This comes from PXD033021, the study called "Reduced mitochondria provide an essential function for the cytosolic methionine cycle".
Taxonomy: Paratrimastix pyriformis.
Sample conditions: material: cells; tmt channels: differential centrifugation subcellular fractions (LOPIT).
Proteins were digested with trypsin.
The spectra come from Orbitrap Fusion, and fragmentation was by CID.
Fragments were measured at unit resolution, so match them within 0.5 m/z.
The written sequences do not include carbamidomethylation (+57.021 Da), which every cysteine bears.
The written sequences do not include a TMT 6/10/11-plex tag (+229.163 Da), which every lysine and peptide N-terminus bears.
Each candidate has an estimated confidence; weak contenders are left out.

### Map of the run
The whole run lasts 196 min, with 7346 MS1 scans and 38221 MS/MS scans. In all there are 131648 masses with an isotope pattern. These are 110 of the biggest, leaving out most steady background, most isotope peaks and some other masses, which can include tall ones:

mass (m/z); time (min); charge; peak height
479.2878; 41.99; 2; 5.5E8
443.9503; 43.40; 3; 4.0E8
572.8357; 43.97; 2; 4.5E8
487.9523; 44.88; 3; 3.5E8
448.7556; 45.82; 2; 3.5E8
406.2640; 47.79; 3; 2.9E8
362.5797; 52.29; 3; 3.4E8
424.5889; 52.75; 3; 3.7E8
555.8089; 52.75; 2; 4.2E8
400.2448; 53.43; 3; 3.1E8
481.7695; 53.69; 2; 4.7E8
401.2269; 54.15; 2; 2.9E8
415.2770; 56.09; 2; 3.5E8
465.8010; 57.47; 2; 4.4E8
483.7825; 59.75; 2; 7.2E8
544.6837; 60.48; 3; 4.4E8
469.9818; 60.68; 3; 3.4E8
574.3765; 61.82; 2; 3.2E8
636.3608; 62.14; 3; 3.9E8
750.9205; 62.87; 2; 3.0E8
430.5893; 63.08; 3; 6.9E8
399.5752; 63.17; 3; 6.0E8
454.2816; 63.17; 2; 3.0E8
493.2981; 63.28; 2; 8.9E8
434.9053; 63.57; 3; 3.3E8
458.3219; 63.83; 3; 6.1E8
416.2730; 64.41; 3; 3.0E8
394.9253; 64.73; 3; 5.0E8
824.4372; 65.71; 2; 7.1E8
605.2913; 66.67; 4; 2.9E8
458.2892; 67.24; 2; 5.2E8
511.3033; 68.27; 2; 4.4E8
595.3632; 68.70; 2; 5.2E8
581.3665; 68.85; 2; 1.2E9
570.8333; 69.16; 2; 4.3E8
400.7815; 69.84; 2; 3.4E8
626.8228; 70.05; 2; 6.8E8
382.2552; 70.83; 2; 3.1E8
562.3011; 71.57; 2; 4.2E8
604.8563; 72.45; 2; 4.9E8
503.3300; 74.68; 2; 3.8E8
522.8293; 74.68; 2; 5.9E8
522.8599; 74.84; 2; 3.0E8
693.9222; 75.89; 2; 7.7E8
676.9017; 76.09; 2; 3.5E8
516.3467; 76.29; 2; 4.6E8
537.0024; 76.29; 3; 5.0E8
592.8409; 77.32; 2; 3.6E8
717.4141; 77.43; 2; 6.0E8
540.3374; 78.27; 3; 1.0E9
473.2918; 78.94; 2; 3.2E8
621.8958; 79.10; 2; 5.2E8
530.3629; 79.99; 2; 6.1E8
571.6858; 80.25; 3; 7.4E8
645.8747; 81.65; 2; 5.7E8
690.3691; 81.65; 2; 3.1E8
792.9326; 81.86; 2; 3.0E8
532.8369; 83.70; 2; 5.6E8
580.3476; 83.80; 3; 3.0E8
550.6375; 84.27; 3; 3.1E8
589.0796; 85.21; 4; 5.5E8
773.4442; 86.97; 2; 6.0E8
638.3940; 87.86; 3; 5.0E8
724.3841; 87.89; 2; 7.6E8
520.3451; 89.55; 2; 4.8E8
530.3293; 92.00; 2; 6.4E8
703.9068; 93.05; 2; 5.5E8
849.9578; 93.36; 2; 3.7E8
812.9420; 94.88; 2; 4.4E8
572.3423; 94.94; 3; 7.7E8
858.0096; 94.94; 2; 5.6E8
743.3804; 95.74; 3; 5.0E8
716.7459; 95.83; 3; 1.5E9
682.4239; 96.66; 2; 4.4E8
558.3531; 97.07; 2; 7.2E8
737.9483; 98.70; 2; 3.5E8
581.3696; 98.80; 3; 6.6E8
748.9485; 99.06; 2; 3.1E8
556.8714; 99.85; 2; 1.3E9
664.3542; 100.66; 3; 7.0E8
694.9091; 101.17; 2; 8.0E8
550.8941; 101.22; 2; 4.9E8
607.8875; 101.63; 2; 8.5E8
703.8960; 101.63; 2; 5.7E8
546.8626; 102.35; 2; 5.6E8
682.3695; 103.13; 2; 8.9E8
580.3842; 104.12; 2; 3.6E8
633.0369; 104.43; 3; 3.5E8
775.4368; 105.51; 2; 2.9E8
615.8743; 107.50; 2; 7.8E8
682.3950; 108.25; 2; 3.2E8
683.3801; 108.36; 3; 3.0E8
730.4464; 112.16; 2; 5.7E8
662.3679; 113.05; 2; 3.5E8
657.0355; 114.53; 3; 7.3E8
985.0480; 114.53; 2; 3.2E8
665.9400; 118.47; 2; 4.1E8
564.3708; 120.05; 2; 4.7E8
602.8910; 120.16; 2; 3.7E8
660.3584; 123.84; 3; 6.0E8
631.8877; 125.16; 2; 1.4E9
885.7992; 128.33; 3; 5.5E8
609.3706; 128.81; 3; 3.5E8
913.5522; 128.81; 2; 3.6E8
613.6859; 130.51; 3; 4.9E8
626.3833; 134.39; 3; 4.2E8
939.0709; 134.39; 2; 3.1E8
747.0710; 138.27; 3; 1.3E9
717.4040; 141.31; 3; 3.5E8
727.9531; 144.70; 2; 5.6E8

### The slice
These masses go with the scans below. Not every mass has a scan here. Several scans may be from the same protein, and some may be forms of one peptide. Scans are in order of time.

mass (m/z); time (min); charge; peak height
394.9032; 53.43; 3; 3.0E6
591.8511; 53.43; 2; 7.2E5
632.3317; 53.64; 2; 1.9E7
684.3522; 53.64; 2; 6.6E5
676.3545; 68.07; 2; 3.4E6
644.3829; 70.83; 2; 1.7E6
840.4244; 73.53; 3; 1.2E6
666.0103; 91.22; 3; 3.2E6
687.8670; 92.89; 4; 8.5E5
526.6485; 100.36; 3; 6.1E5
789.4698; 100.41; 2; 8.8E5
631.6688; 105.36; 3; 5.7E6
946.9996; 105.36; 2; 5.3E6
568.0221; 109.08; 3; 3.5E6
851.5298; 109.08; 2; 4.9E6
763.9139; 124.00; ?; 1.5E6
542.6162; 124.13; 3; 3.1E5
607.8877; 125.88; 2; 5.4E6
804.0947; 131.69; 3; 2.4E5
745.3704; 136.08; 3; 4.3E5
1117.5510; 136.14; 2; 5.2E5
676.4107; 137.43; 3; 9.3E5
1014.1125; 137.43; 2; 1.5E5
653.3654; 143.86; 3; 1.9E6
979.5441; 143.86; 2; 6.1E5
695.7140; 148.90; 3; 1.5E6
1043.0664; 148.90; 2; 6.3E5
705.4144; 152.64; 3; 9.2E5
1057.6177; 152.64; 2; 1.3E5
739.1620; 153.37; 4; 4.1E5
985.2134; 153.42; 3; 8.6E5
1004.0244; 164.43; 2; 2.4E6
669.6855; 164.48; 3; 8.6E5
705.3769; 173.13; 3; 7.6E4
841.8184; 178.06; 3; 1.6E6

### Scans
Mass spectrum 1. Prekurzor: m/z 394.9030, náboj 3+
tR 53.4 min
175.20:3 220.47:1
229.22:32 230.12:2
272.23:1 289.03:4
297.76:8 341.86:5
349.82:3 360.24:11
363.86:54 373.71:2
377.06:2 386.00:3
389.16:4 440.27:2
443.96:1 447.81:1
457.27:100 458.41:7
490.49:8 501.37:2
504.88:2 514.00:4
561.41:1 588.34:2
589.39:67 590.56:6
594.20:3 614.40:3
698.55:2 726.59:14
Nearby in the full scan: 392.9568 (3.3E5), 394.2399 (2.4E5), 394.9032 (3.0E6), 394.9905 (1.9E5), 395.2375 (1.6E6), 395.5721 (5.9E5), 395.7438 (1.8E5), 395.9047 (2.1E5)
Peptide matches:
#1 FIVHPANR: 99%
From: Glycosyl group 1 family protein (PAPYR_8754, A0ABQ8UA14)
What each peak is: y1 = 175.20; y4++ = 229.22; y5++ = 297.76; y3 = 360.24; b4++ = 363.86; parent-H2O+++ = 389.16; y4-NH3 = 440.27; y4 = 457.27; y4 isotope = 458.41; b2 = 490.49; b3 = 589.39; b3 isotope = 590.56; y5 = 594.20; b4 = 726.59

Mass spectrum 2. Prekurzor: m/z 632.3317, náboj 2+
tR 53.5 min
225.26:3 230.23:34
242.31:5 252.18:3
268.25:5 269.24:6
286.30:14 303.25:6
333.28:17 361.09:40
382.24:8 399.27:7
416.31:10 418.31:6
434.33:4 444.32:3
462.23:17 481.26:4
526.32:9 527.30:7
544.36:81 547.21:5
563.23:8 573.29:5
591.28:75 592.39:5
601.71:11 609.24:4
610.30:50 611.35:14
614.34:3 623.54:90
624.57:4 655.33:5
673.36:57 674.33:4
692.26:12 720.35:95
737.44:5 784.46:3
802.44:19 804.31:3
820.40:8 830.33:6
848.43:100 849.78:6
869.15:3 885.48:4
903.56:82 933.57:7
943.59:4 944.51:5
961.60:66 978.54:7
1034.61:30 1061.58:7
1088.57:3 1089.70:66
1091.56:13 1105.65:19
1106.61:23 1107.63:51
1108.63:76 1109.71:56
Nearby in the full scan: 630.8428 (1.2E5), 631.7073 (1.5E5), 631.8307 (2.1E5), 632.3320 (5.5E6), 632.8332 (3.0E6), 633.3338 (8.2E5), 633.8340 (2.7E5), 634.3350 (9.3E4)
Peptide matches:
#1 MTEEQLQR: 99%
From: RNA recognition motif domain (PAPYR_1198, A0ABQ8UXD5)
What each peak is: y2 = 303.25; a1 = 333.28; b1 = 361.09; y3-NH3 = 399.27; y3 = 416.31; a2 = 434.33; b2-H2O = 444.32; b2 = 462.23; y4-H2O = 526.32; y4 = 544.36; a3 = 563.23; b3-H2O = 573.29; b3 = 591.28; b3 isotope = 592.39; parent-H2O++ = 623.54; y5-H2O = 655.33; y5 = 673.36; y5 isotope = 674.33; b4 = 720.35; y6-H2O = 784.46; y6 = 802.44; a5 = 820.40; b5-H2O = 830.33; b5 = 848.43; y7-H2O = 885.48; y7 = 903.56; a6 = 933.57; b6-H2O = 943.59; b6-NH3 = 944.51; b6 = 961.60; a7 = 1061.58; b7 = 1089.70

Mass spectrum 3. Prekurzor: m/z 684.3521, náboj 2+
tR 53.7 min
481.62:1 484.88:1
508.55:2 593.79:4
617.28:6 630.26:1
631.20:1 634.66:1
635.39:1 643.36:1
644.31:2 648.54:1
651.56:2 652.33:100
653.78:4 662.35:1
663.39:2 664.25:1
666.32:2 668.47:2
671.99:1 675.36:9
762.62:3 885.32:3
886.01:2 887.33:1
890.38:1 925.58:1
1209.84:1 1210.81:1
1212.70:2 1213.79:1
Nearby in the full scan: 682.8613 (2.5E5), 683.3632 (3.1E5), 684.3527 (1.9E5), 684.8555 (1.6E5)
Peptide matches:
#1 TM[+15.9949]LGGAQASMR: 90%
From: Glycosyl group 1 family protein (PAPYR_8754, A0ABQ8UA14)
What each peak is: parent-H2O++ = 675.36

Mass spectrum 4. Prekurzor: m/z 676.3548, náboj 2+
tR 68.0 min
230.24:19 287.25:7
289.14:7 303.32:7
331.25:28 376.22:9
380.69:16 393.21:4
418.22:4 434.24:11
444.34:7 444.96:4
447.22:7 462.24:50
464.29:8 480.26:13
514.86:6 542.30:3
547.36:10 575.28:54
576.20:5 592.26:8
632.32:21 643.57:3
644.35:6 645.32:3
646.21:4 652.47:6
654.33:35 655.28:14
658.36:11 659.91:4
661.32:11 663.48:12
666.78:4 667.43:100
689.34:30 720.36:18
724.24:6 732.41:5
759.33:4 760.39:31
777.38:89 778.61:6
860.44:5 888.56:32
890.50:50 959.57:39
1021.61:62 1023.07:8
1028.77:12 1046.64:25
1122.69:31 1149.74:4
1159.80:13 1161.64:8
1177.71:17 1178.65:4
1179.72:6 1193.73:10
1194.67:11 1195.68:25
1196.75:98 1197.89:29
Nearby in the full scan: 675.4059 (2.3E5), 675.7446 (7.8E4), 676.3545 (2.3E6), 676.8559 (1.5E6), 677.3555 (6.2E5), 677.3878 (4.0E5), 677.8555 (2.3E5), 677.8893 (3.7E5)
Peptide matches:
#1 TMLGGAQASMR: 99%
From: Glycosyl group 1 family protein (PAPYR_8754, A0ABQ8UA14)
What each peak is: y2-NH3 = 289.14; a1 = 303.32; b1 = 331.25; y3-NH3 = 376.22; y3 = 393.21; a2 = 434.24; b2-H2O = 444.34; y4-NH3 = 447.22; b2 = 462.24; y4 = 464.29; a3 = 547.36; b3 = 575.28; b3 isotope = 576.20; y5 = 592.26; b4 = 632.32; y6-NH3 = 646.21; a5 = 661.32; y6 = 663.48; parent-H2O++ = 667.43; b5 = 689.34; y7 = 720.36; a6 = 732.41; y8-H2O = 759.33; b6 = 760.39; y8 = 777.38; a7 = 860.44; b7 = 888.56; y9 = 890.50; b8 = 959.57; y10 = 1021.61; b9 = 1046.64; b10-H2O = 1159.80; b10 = 1177.71; b10 isotope = 1178.65

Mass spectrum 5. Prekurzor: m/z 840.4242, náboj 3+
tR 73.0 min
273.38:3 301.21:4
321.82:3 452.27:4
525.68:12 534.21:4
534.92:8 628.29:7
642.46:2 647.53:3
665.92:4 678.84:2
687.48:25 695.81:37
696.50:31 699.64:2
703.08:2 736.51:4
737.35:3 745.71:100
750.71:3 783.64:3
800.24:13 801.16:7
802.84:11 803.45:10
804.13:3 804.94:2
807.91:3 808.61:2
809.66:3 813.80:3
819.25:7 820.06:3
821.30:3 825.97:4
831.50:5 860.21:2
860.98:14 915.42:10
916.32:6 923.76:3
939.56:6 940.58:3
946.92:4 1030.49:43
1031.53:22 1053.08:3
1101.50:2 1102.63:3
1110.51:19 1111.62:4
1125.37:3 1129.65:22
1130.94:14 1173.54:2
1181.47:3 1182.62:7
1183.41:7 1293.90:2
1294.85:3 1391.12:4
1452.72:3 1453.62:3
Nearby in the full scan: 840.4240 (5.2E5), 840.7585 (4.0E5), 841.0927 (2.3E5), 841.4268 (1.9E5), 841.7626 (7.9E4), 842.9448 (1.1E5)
Peptide matches:
#1 APTEGDDDVPPEQPAETIRPR: 99%
From: Arf GTPase activating protein (PAPYR_2276, A0ABQ8UPZ7)
What each peak is: b1 = 301.21; y5++ = 321.82; b4 = 628.29; y5 = 642.46; y11++ = 647.53; y12++ = 695.81; y13++ = 745.71; b6 = 800.24; b6 isotope = 801.16; y14++ = 802.84; b7 = 915.42; b7 isotope = 916.32; y8 = 939.56; y8 isotope = 940.58; b8 = 1030.49; b8 isotope = 1031.53; y20++ = 1110.51; b9 = 1129.65; b12 = 1452.72; b12 isotope = 1453.62

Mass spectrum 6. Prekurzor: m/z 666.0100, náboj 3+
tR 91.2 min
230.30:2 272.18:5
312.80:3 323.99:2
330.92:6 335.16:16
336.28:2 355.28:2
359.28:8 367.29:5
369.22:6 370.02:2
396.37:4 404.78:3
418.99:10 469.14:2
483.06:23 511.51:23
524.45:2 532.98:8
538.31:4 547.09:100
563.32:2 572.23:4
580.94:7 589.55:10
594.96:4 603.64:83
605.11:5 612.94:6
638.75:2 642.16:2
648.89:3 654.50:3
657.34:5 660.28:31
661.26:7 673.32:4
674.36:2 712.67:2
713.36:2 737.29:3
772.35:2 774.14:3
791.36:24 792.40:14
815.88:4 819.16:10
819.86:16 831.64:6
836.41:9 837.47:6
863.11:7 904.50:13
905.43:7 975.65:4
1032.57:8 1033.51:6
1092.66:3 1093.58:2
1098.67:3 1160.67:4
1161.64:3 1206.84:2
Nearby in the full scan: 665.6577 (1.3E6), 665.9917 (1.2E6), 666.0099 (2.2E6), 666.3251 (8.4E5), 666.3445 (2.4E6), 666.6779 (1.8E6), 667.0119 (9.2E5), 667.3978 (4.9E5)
Peptide matches:
#1 HPCLVQGAIMPLDCR: 99%
From: Glycosyl group 1 family protein (PAPYR_8754, A0ABQ8UA14)
What each peak is: y2 = 335.16; b1 = 367.29; b5++ = 418.99; b6++ = 483.06; b7++ = 511.51; b8++ = 547.09; y4 = 563.32; y10++ = 580.94; b9++ = 603.64; y5 = 660.28; y5 isotope = 661.26; b4 = 737.29; y6 = 791.36; y6 isotope = 792.40; b13++ = 831.64; b5 = 836.41; b5 isotope = 837.47; y7 = 904.50; y7 isotope = 905.43; y8 = 975.65; y9 = 1032.57; y9 isotope = 1033.51; b8 = 1092.66; b8 isotope = 1093.58; y10 = 1160.67; y10 isotope = 1161.64

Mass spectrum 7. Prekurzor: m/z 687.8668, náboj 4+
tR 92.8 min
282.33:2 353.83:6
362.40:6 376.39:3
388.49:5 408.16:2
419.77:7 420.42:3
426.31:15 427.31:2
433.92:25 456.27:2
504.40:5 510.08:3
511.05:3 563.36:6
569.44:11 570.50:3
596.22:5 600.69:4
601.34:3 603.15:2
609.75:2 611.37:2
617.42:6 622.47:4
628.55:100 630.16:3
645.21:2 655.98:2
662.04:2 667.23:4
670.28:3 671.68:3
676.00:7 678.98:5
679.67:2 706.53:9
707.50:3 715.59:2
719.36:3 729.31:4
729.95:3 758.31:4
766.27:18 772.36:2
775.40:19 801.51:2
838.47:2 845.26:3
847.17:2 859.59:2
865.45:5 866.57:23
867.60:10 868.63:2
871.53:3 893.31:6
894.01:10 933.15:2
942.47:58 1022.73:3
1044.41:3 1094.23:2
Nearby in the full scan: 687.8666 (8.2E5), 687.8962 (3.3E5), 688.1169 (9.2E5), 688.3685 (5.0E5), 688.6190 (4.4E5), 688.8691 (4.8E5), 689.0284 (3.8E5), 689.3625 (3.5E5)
Peptide matches:
#1 LLLHCPPSAPLDADTAQGVHPPGR: 99%
From: Glycosyl group 1 family protein (PAPYR_8754, A0ABQ8UA14)
What each peak is: b4++ = 353.83; y4 = 426.31; y4 isotope = 427.31; b5++ = 433.92; y5 = 563.36; b3 = 569.44; b3 isotope = 570.50; y19+++ = 628.55; b4 = 706.53; b4 isotope = 707.50; y7 = 719.36; y15++ = 766.27; b20+++ = 775.40; b5 = 866.57; b5 isotope = 867.60; y19++ = 942.47

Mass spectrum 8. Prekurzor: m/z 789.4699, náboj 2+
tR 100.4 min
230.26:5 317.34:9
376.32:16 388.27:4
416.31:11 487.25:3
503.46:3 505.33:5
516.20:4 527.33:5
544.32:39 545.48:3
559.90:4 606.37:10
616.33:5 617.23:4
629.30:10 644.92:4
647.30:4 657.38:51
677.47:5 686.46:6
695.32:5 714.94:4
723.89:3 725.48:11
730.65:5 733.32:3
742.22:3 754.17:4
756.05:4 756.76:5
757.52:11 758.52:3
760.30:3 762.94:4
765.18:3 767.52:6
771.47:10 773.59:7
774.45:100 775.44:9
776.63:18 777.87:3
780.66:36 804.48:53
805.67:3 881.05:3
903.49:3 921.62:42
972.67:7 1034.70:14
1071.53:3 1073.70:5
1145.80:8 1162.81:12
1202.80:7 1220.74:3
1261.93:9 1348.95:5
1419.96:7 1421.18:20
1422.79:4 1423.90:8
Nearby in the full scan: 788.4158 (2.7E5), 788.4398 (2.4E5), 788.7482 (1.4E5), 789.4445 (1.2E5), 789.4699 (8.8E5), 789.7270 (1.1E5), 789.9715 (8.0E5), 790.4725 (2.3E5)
Peptide matches:
#1 SVQLFPATEK: 99%
From: EF-hand domain-containing protein (PAPYR_1404, A0ABQ8UUU8)
What each peak is: b1 = 317.34; y1 = 376.32; a2 = 388.27; b2 = 416.31; y2-H2O = 487.25; y2 = 505.33; b3-NH3 = 527.33; b3 = 544.32; b3 isotope = 545.48; y3 = 606.37; a4 = 629.30; b4 = 657.38; y4 = 677.47; y5-NH3 = 757.52; y5-NH3 isotope = 758.52; y5 = 774.45; y5 isotope = 775.44; a5 = 776.63; parent-H2O++ = 780.66; b5 = 804.48; b5 isotope = 805.67; y6-H2O = 903.49; y6 = 921.62; b7 = 972.67; y7 = 1034.70; b8 = 1073.70; y8-NH3 = 1145.80; y8 = 1162.81; b9 = 1202.80; y9 = 1261.93

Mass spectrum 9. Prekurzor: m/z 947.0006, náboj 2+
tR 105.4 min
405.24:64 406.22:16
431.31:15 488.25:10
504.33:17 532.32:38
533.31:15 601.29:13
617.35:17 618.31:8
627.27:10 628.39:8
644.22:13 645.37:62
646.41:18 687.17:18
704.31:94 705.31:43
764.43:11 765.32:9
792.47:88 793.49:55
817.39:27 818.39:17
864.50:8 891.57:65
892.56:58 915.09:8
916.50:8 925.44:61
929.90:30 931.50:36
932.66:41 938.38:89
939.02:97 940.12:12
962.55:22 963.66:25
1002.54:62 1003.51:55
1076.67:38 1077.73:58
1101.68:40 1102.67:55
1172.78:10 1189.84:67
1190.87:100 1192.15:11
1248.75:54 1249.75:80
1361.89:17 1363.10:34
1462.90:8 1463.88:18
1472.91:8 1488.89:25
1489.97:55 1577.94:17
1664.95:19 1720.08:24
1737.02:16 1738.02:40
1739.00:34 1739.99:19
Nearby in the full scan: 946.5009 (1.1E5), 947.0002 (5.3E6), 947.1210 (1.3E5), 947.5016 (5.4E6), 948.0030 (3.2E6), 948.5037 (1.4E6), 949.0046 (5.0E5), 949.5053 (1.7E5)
Peptide matches:
#1 SNTLFVANLPSDTER: 99%
From: Splicing factor (PAPYR_3681, A0ABQ8USE9)
What each peak is: y3 = 405.24; y3 isotope = 406.22; b2 = 431.31; a3 = 504.33; b3 = 532.32; b3 isotope = 533.31; a4 = 617.35; b4-H2O = 627.27; b4 = 645.37; b4 isotope = 646.41; y6 = 704.31; y6 isotope = 705.31; a5 = 764.43; b5 = 792.47; b5 isotope = 793.49; y7 = 817.39; y7 isotope = 818.39; b6 = 891.57; y8 = 931.50; parent-H2O++ = 938.38; b7 = 962.55; y9 = 1002.54; b8 = 1076.67; y10 = 1101.68; b9-NH3 = 1172.78; b9 = 1189.84; y11 = 1248.75; y12 = 1361.89; y13 = 1462.90; b12 = 1488.89

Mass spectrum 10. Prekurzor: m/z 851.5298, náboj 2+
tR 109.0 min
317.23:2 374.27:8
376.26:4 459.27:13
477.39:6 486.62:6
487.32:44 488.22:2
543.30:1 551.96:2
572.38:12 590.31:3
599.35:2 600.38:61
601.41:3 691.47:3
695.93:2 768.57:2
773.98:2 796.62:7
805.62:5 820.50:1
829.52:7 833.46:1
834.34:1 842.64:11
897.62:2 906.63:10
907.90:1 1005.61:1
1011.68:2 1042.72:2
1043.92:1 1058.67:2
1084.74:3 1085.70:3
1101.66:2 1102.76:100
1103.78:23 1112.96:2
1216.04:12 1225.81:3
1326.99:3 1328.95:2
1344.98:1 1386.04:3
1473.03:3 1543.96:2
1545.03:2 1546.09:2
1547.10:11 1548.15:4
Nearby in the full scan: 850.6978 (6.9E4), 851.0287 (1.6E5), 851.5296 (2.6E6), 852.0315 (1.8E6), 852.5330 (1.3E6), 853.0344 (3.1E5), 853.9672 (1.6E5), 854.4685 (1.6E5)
Peptide matches:
#1 SGLIPVTNTLTK: 99%
From: Glycosyl group 1 family protein (PAPYR_8754, A0ABQ8UA14)
What each peak is: b1 = 317.23; b2 = 374.27; y1 = 376.26; a3 or y2-H2O = 459.27; y2 = 477.39; b3 = 487.32; b3 isotope = 488.22; a4 or y3-H2O = 572.38; y3 = 590.31; b4 = 600.38; b4 isotope = 601.41; y4 = 691.47; b6 = 796.62; y5 = 805.62; parent-H2O++ = 842.64; b7 = 897.62; y6 = 906.63; b8 = 1011.68; y8 = 1102.76; y8 isotope = 1103.78; y9 = 1216.04; b10 = 1225.81; b11 = 1326.99; y11 = 1386.04

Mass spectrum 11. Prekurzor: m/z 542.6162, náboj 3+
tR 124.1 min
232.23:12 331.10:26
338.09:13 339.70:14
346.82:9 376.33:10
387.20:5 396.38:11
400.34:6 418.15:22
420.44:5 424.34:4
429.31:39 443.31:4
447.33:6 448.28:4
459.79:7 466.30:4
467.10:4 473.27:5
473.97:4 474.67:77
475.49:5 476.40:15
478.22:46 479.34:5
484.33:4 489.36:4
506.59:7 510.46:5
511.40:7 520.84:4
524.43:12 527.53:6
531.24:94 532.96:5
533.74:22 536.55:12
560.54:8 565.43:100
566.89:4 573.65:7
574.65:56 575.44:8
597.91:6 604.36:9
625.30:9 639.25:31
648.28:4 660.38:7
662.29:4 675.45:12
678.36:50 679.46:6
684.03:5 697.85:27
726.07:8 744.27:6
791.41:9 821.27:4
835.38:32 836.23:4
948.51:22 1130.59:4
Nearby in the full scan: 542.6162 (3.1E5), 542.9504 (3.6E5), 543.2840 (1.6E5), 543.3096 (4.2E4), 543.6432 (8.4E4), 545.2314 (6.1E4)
Peptide matches:
#1 VCDACILSFVGR: 99%
From: Glycosyl group 1 family protein (PAPYR_8754, A0ABQ8UA14)
What each peak is: y2 = 232.23; y3 = 331.10; y6++ = 339.70; y7++ = 396.38; b5++ = 418.15; b6++ = 474.67; y8++ = 476.40; y4 = 478.22; y4 isotope = 479.34; b2 = 489.36; b7++ = 531.24; y10-H2O++ = 560.54; y5 = 565.43; b8++ = 574.65; b3 = 604.36; b9-H2O++ = 639.25; y6-H2O = 660.38; b4 = 675.45; y6 = 678.36; y6 isotope = 679.46; b10++ = 697.85; y7 = 791.41; b5 = 835.38; b5 isotope = 836.23; b6 = 948.51; b8-H2O = 1130.59

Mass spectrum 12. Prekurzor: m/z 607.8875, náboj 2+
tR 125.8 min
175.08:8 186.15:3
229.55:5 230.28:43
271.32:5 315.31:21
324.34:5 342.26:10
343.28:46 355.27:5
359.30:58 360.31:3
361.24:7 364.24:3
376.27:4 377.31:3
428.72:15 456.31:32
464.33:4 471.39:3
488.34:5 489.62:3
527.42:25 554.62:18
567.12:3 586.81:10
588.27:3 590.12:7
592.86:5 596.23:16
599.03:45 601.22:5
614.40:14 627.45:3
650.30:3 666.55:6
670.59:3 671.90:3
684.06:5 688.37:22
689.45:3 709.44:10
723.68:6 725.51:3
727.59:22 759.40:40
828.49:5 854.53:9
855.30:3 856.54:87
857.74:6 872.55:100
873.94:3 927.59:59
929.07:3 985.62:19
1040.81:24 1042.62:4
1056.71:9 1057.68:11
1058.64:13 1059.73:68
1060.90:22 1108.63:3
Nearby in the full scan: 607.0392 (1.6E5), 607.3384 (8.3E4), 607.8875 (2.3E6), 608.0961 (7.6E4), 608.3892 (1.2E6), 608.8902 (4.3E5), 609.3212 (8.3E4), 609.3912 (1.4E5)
Peptide matches:
#1 ILASLEALR: 99%
From: Glycosyl group 1 family protein (PAPYR_8754, A0ABQ8UA14)
What each peak is: y1 = 175.08; a1 = 315.31; y3-NH3 = 342.26; b1 = 343.28; y3 = 359.30; y3 isotope = 360.31; b2 = 456.31; y4 = 488.34; b3 = 527.42; parent-H2O++ = 599.03; b4 = 614.40; y6 = 688.37; y6 isotope = 689.45; b5-H2O = 709.44; b5 = 727.59; y7 = 759.40; y8-H2O = 854.53; b6 = 856.54; b6 isotope = 857.74; y8 = 872.55; b7 = 927.59; b8 = 1040.81

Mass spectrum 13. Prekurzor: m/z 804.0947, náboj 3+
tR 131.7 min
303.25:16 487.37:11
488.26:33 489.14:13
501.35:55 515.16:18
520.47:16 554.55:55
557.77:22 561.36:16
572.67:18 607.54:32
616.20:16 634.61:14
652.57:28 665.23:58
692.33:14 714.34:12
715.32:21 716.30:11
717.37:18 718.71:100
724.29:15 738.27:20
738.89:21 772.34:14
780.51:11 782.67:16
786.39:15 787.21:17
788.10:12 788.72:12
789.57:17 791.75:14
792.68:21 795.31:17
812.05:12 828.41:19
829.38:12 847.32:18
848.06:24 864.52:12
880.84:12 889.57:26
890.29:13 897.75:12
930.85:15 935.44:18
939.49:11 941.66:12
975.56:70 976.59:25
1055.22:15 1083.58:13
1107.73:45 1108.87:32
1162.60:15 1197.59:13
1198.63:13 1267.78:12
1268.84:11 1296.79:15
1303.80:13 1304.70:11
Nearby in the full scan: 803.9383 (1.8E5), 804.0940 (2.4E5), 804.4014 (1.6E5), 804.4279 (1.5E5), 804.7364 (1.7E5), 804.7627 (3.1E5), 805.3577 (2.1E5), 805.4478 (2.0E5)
Peptide matches:
#1 ETTPGLM[+15.9949]PACPPQLAEILAR: 90%
From: Glycosyl group 1 family protein (PAPYR_8754, A0ABQ8UA14)
What each peak is: b7++ = 488.26; y10++ = 554.55; b3 = 561.36; y11++ = 634.61; b10++ = 652.57; b5 = 715.32; b5 isotope = 716.30; y13++ = 718.71; b6 = 828.41; b6 isotope = 829.38; b7 = 975.56; b7 isotope = 976.59; y10 = 1107.73; y10 isotope = 1108.87; y11 = 1267.78; y11 isotope = 1268.84; b10 = 1303.80; b10 isotope = 1304.70

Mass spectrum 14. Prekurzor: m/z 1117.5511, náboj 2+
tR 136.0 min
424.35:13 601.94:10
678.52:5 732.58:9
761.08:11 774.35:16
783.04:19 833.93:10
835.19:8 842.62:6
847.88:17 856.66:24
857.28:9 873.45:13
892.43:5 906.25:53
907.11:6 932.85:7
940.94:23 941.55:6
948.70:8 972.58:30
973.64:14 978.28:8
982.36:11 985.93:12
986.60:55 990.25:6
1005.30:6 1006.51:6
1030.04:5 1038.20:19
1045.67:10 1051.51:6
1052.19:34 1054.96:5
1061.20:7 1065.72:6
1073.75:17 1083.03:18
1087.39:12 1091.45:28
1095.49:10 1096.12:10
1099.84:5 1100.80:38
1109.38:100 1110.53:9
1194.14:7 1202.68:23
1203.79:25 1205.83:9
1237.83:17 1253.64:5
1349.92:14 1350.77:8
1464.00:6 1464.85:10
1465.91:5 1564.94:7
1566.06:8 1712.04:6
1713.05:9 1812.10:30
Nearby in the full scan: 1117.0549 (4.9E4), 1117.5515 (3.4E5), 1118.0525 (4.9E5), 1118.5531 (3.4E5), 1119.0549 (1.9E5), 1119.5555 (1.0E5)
Peptide matches:
#1 RPNYIVTEFNTFVCMN: 99%
From: Arf GTPase activating protein (PAPYR_2276, A0ABQ8UPZ7)
What each peak is: y3 = 424.35; b8++ = 601.94; a4 or b10++ = 732.58; b11++ = 783.04; b5-NH3 or b12++ = 856.66; b5 = 873.45; b13++ = 906.25; b6 = 972.58; b6 isotope = 973.64; a7 = 1045.67; b15++ = 1051.51; b7 = 1073.75; b8 = 1202.68; b9 = 1349.92; b9 isotope = 1350.77; b10 = 1464.00; b11 = 1564.94; b12 = 1712.04

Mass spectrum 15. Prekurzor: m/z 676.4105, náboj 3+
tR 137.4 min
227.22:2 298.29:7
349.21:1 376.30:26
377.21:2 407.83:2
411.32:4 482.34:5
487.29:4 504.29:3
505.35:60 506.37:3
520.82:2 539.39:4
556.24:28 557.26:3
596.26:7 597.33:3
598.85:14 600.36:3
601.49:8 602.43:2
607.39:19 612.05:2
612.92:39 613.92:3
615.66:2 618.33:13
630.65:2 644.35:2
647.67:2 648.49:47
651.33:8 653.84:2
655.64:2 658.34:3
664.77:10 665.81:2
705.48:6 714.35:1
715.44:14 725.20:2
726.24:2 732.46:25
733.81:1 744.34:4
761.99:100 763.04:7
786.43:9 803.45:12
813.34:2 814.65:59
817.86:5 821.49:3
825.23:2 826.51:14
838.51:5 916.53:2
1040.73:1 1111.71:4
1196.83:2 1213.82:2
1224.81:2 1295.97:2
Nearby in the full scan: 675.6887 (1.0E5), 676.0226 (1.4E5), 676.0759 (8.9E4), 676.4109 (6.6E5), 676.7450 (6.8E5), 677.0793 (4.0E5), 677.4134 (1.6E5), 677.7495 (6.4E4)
Peptide matches:
#1 LVTTAVPEALANLEK: 99%
From: KIF-binding protein (PAPYR_7301, A0ABQ8UHW1)
What each peak is: y1 = 376.30; y1 isotope = 377.21; y2-H2O = 487.29; y2 = 505.35; y2 isotope = 506.37; b8++ = 520.82; b9++ = 556.24; y9-NH3++ or y9-H2O++ = 598.85; y3-H2O = 600.36; y9++ = 607.39; b10++ = 612.92; y3 = 618.33; b11++ = 648.49; b12++ = 705.48; b5 = 715.44; y4 = 732.46; b13++ = 761.99; y5-NH3 = 786.43; y5 = 803.45; b6 = 814.65; b14++ = 826.51; b8 = 1040.73; b9 = 1111.71; b10 = 1224.81

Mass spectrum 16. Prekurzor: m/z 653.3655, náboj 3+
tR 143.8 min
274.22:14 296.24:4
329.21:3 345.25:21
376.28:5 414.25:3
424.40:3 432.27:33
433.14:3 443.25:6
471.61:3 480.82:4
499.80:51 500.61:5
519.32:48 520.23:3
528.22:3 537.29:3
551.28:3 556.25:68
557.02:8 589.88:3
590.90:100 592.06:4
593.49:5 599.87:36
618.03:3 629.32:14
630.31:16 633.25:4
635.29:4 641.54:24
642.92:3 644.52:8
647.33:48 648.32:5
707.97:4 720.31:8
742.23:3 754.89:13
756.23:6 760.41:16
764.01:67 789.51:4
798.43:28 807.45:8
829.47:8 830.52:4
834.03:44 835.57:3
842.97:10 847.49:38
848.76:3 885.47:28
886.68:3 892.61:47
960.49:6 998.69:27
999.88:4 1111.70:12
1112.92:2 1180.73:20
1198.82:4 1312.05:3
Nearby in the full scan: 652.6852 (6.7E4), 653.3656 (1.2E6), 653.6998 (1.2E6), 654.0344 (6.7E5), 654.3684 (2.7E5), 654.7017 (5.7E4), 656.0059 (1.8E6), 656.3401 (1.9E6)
Peptide matches:
#1 SLYYELLSLQSSAVR: 99%
From: Glycosyl group 1 family protein (PAPYR_8754, A0ABQ8UA14)
What each peak is: y2 = 274.22; y3 = 345.25; y4-H2O = 414.25; y8++ = 424.40; y4 = 432.27; y4 isotope = 433.14; y9++ = 480.82; b6++ = 499.80; y5 = 519.32; y5 isotope = 520.23; y10++ = 537.29; b7++ = 556.25; b8-H2O++ = 590.90; b8++ = 599.87; y6-H2O = 629.32; y6-NH3 = 630.31; y6 = 647.33; y6 isotope = 648.32; b11-H2O++ = 754.89; y7 = 760.41; b11++ = 764.01; b12-H2O++ = 798.43; b12++ = 807.45; y8-H2O = 829.47; y8-H2O isotope = 830.52; b13-H2O++ = 834.03; b13++ = 842.97; y8 = 847.49; b5 = 885.47; b14++ = 892.61; y9 = 960.49; b6 = 998.69; b6 isotope = 999.88; b7 = 1111.70; b8-H2O = 1180.73; b8 = 1198.82

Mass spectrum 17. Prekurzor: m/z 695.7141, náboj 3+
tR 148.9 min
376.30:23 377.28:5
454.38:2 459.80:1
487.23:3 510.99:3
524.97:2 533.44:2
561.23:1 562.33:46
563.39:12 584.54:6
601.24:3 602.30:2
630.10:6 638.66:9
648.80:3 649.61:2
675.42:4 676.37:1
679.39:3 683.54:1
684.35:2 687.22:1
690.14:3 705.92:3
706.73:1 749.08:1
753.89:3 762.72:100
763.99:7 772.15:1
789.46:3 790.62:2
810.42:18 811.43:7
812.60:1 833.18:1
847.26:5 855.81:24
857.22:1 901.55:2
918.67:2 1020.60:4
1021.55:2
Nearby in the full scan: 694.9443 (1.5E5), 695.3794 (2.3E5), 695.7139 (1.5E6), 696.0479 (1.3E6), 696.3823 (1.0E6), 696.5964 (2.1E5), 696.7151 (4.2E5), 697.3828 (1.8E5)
Peptide matches:
#1 AYQSMPLFENLWK: 99%
From: Glycosyl group 1 family protein (PAPYR_8754, A0ABQ8UA14)
What each peak is: y1 = 376.30; y1 isotope = 377.28; b7++ = 510.99; y2 = 562.33; y2 isotope = 563.39; b8++ = 584.54; y8++ = 638.66; b9++ = 648.80; y3 = 675.42; y3 isotope = 676.37; b4 = 679.39; b10++ = 705.92; b11++ = 762.72; y4 = 789.46; y4 isotope = 790.62; b5 = 810.42; b12++ = 855.81; b7 = 1020.60; b7 isotope = 1021.55

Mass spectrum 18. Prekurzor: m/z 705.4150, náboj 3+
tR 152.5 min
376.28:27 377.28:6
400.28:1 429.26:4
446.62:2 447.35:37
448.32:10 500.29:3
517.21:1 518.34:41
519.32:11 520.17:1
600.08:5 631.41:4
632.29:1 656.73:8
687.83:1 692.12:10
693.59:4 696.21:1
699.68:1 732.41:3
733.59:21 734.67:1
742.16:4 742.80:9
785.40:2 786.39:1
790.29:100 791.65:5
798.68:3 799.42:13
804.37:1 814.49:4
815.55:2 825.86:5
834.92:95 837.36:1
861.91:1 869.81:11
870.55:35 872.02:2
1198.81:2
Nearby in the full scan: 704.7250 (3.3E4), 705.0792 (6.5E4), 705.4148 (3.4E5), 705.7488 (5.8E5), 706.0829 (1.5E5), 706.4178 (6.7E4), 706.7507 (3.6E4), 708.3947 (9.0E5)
Peptide matches:
#1 AVWDLPSAELATLAAK: 99%
From: Glycosyl group 1 family protein (PAPYR_8754, A0ABQ8UA14)
What each peak is: y1 = 376.28; y1 isotope = 377.28; b2 = 400.28; y2-H2O = 429.26; y2 = 447.35; y2 isotope = 448.32; y3 = 518.34; y3 isotope = 519.32; b9++ = 600.08; y4 = 631.41; y4 isotope = 632.29; b10++ = 656.73; b11++ = 692.12; y5 = 732.41; b12-H2O++ = 733.59; b12++ = 742.80; b13-H2O++ = 790.29; b13++ = 799.42; b5 = 814.49; b5 isotope = 815.55; b14++ = 834.92; b15++ = 869.81

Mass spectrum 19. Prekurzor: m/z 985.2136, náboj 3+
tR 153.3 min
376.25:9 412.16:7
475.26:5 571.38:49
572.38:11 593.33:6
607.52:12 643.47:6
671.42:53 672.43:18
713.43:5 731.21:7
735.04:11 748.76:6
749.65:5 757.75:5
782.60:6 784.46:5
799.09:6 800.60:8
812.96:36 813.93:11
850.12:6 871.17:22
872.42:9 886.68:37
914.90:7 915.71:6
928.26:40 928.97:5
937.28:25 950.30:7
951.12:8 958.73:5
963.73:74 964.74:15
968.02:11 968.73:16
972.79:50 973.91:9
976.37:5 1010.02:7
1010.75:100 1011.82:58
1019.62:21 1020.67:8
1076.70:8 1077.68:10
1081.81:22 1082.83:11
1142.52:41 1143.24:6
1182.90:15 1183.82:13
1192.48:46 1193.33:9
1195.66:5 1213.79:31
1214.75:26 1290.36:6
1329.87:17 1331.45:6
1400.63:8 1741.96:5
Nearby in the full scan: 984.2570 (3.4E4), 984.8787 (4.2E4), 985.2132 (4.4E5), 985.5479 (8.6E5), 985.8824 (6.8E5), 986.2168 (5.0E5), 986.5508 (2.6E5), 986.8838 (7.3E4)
Peptide matches:
#1 LLN[+0.9840]GLYDGHPWQFTAPLEPVVK: 95%
From: Glycosyl group 1 family protein (PAPYR_8754, A0ABQ8UA14)
What each peak is: y1 = 376.25; y2 = 475.26; b3 = 571.38; b3 isotope = 572.38; b9++ = 607.52; y4 = 671.42; y4 isotope = 672.43; y5-H2O = 782.60; y5 = 800.60; b12++ = 812.96; y13++ = 871.17; b13++ = 886.68; b14-H2O++ = 928.26; b14++ = 937.28; b15-H2O++ = 963.73; y15++ = 968.02; b15++ = 972.79; y7 = 1010.75; y7 isotope = 1011.82; b7 = 1019.62; b7 isotope = 1020.67; b8 = 1076.70; b17++ = 1077.68; y8 = 1081.81; y8 isotope = 1082.83; b18++ = 1142.52; y9 = 1182.90; y9 isotope = 1183.82; y19++ = 1192.48; b9-H2O = 1195.66; b9 = 1213.79; b9 isotope = 1214.75; y10 = 1329.87

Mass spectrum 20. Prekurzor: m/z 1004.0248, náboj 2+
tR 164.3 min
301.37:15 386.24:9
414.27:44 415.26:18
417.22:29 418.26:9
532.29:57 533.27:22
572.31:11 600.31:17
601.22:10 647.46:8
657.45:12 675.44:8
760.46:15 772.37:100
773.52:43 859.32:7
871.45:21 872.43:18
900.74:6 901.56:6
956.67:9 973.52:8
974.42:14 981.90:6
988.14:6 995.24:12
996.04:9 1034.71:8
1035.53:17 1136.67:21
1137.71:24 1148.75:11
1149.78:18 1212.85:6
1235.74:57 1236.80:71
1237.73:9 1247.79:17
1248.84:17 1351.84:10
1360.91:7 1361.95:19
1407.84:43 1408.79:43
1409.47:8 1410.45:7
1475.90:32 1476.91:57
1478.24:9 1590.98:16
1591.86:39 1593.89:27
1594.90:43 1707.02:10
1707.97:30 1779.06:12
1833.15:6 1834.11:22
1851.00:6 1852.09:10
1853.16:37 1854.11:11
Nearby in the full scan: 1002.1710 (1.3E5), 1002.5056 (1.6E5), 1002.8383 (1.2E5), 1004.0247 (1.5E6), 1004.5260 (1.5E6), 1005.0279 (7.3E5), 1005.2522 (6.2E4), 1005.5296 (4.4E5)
Peptide matches:
#1 ALWGDVYNVLDDIER: 99%
From: Glycosyl group 1 family protein (PAPYR_8754, A0ABQ8UA14)
What each peak is: b1 = 301.37; a2 = 386.24; b2 = 414.27; y3 = 417.22; y3 isotope = 418.26; y4 = 532.29; y4 isotope = 533.27; a3 = 572.31; b3 = 600.31; y5 = 647.46; b4 = 657.45; y6 = 760.46; b5 = 772.37; b5 isotope = 773.52; y7 = 859.32; b6 = 871.45; y8-NH3 = 956.67; y8 = 973.52; parent-H2O++ = 995.24; b7 = 1034.71; y9 = 1136.67; b8 = 1148.75; y10 = 1235.74; b9 = 1247.79; b9 isotope = 1248.84; b10 = 1360.91; y12 = 1407.84; y12 isotope = 1408.79; b11 = 1475.90; b12 = 1590.98; y13 = 1593.89; y14 = 1707.02; b14 = 1833.15

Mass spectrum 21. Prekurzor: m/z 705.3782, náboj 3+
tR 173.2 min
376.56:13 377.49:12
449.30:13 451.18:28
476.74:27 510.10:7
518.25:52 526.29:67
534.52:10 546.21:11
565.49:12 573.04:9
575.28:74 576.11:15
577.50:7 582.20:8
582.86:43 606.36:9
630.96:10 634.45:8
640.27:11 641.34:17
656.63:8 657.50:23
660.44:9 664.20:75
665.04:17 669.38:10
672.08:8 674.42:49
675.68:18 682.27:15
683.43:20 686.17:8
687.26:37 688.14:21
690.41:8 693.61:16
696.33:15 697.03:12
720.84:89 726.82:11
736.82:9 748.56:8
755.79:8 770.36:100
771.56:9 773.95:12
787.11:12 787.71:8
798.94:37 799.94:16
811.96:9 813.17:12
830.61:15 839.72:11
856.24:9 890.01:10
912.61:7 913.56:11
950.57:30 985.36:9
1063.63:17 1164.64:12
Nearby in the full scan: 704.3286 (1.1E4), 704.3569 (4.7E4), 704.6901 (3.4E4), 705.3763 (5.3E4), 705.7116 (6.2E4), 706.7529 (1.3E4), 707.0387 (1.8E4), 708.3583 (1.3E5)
Peptide matches:
#1 AASFM[+15.9949]QAVLYLVGDLDR: 99%
From: Glycosyl group 1 family protein (PAPYR_8754, A0ABQ8UA14)
What each peak is: y4 = 518.25; b8++ = 526.29; y5 = 575.28; y5 isotope = 576.11; y10++ = 582.20; b9++ = 582.86; b4 = 606.36; b10++ = 664.20; y6 = 674.42; b11++ = 720.84; b12++ = 770.36; b13++ = 798.94; y8 = 950.57; y9 = 1063.63; b9 = 1164.64

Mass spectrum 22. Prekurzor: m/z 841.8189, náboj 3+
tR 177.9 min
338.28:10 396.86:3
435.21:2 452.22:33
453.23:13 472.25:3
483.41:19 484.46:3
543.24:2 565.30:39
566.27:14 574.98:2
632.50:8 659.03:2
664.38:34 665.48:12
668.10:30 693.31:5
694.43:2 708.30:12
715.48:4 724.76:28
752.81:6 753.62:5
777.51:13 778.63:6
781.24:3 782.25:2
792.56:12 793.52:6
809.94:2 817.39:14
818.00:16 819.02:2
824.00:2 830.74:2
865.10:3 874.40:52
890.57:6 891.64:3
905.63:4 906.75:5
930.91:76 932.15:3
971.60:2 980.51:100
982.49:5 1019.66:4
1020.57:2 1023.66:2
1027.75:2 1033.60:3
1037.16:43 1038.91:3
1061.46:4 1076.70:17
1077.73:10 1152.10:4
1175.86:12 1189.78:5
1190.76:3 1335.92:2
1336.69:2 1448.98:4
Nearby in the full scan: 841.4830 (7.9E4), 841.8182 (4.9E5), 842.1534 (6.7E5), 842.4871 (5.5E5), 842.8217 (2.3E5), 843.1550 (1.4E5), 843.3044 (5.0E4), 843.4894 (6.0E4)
Peptide matches:
#1 GPVPLVLQDDALGELLVLNYR: 99%
From: Glycosyl group 1 family protein (PAPYR_8754, A0ABQ8UA14)
What each peak is: y2 = 338.28; y3-NH3 = 435.21; y3 = 452.22; y3 isotope = 453.23; b3 = 483.41; b3 isotope = 484.46; y4 = 565.30; y4 isotope = 566.27; b10++ = 632.50; b11-H2O++ = 659.03; y5 = 664.38; y5 isotope = 665.48; b11++ = 668.10; b12-H2O++ = 715.48; b12++ = 724.76; y6 = 777.51; y6 isotope = 778.63; b6 = 792.56; b6 isotope = 793.52; b14++ = 817.39; b15-H2O++ = 865.10; b15++ = 874.40; y7 = 890.57; y7 isotope = 891.64; b7 = 905.63; b16++ = 930.91; b17++ = 980.51; y8 = 1019.66; y8 isotope = 1020.57; b8 = 1033.60; y9 = 1076.70; y9 isotope = 1077.73; y10 = 1189.78; y10 isotope = 1190.76

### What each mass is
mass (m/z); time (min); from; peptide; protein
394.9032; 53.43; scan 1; FIVHPANR; Glycosyl group 1 family protein (A0ABQ8UA14)
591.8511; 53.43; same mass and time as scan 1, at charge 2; FIVHPANR; Glycosyl group 1 family protein (A0ABQ8UA14)
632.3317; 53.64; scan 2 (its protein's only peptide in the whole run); MTEEQLQR; RNA recognition motif domain (A0ABQ8UXD5) (rests on one peptide)
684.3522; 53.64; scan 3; TM[+15.9949]LGGAQASMR; Glycosyl group 1 family protein (A0ABQ8UA14)
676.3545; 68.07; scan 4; TMLGGAQASMR; Glycosyl group 1 family protein (A0ABQ8UA14)
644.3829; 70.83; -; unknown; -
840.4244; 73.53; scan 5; APTEGDDDVPPEQPAETIRPR; Arf GTPase activating protein (A0ABQ8UPZ7)
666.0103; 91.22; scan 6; HPCLVQGAIMPLDCR; Glycosyl group 1 family protein (A0ABQ8UA14)
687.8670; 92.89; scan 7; LLLHCPPSAPLDADTAQGVHPPGR; Glycosyl group 1 family protein (A0ABQ8UA14)
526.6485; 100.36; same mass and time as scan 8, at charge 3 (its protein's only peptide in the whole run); SVQLFPATEK; EF-hand domain-containing protein (A0ABQ8UUU8) (rests on one peptide)
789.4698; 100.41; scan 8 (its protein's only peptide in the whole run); SVQLFPATEK; EF-hand domain-containing protein (A0ABQ8UUU8) (rests on one peptide)
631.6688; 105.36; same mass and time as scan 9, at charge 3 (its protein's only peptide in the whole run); SNTLFVANLPSDTER; Splicing factor (A0ABQ8USE9) (rests on one peptide)
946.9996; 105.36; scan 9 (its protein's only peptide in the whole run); SNTLFVANLPSDTER; Splicing factor (A0ABQ8USE9) (rests on one peptide)
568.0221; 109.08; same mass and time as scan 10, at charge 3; SGLIPVTNTLTK; Glycosyl group 1 family protein (A0ABQ8UA14)
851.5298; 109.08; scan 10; SGLIPVTNTLTK; Glycosyl group 1 family protein (A0ABQ8UA14)
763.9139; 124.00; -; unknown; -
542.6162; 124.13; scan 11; VCDACILSFVGR; Glycosyl group 1 family protein (A0ABQ8UA14)
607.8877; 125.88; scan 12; ILASLEALR; Glycosyl group 1 family protein (A0ABQ8UA14)
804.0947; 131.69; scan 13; ETTPGLM[+15.9949]PACPPQLAEILAR; Glycosyl group 1 family protein (A0ABQ8UA14)
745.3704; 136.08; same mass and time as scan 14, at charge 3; RPNYIVTEFNTFVCMN; Arf GTPase activating protein (A0ABQ8UPZ7)
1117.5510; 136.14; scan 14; RPNYIVTEFNTFVCMN; Arf GTPase activating protein (A0ABQ8UPZ7)
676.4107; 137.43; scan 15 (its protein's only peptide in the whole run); LVTTAVPEALANLEK; KIF-binding protein (A0ABQ8UHW1) (rests on one peptide)
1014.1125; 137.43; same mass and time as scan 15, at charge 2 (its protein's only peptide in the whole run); LVTTAVPEALANLEK; KIF-binding protein (A0ABQ8UHW1) (rests on one peptide)
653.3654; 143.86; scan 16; SLYYELLSLQSSAVR; Glycosyl group 1 family protein (A0ABQ8UA14)
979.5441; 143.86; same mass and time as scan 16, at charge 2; SLYYELLSLQSSAVR; Glycosyl group 1 family protein (A0ABQ8UA14)
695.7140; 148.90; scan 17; AYQSMPLFENLWK; Glycosyl group 1 family protein (A0ABQ8UA14)
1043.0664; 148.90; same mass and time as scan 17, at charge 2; AYQSMPLFENLWK; Glycosyl group 1 family protein (A0ABQ8UA14)
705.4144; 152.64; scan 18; AVWDLPSAELATLAAK; Glycosyl group 1 family protein (A0ABQ8UA14)
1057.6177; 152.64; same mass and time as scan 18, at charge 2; AVWDLPSAELATLAAK; Glycosyl group 1 family protein (A0ABQ8UA14)
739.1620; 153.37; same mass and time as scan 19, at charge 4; LLN[+0.9840]GLYDGHPWQFTAPLEPVVK; Glycosyl group 1 family protein (A0ABQ8UA14)
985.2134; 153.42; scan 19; LLN[+0.9840]GLYDGHPWQFTAPLEPVVK; Glycosyl group 1 family protein (A0ABQ8UA14)
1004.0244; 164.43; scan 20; ALWGDVYNVLDDIER; Glycosyl group 1 family protein (A0ABQ8UA14)
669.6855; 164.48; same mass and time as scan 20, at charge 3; ALWGDVYNVLDDIER; Glycosyl group 1 family protein (A0ABQ8UA14)
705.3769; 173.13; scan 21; AASFM[+15.9949]QAVLYLVGDLDR; Glycosyl group 1 family protein (A0ABQ8UA14)
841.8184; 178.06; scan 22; GPVPLVLQDDALGELLVLNYR; Glycosyl group 1 family protein (A0ABQ8UA14)

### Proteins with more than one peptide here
- Scans 1, 3, 4, 6, 7, 10, 11, 12, 13, 16, 17, 18, 19, 20, 21 and 22: 15 peptides of Glycosyl group 1 family protein (PAPYR_8754, A0ABQ8UA14). These scans cover residues 169-183, 222-243, 300-323, 503-510, 688-698, 824-844, 847-862, 1206-1217, 1485-1497, 1509-1523, 1736-1750, 1874-1893, 1997-2013, 2022-2030 and 2379-2390 of its 2661 residues.
- Scans 5 and 14: 2 peptides of Arf GTPase activating protein (PAPYR_2276, A0ABQ8UPZ7). These scans cover residues 39-54 and 130-150 of its 457 residues.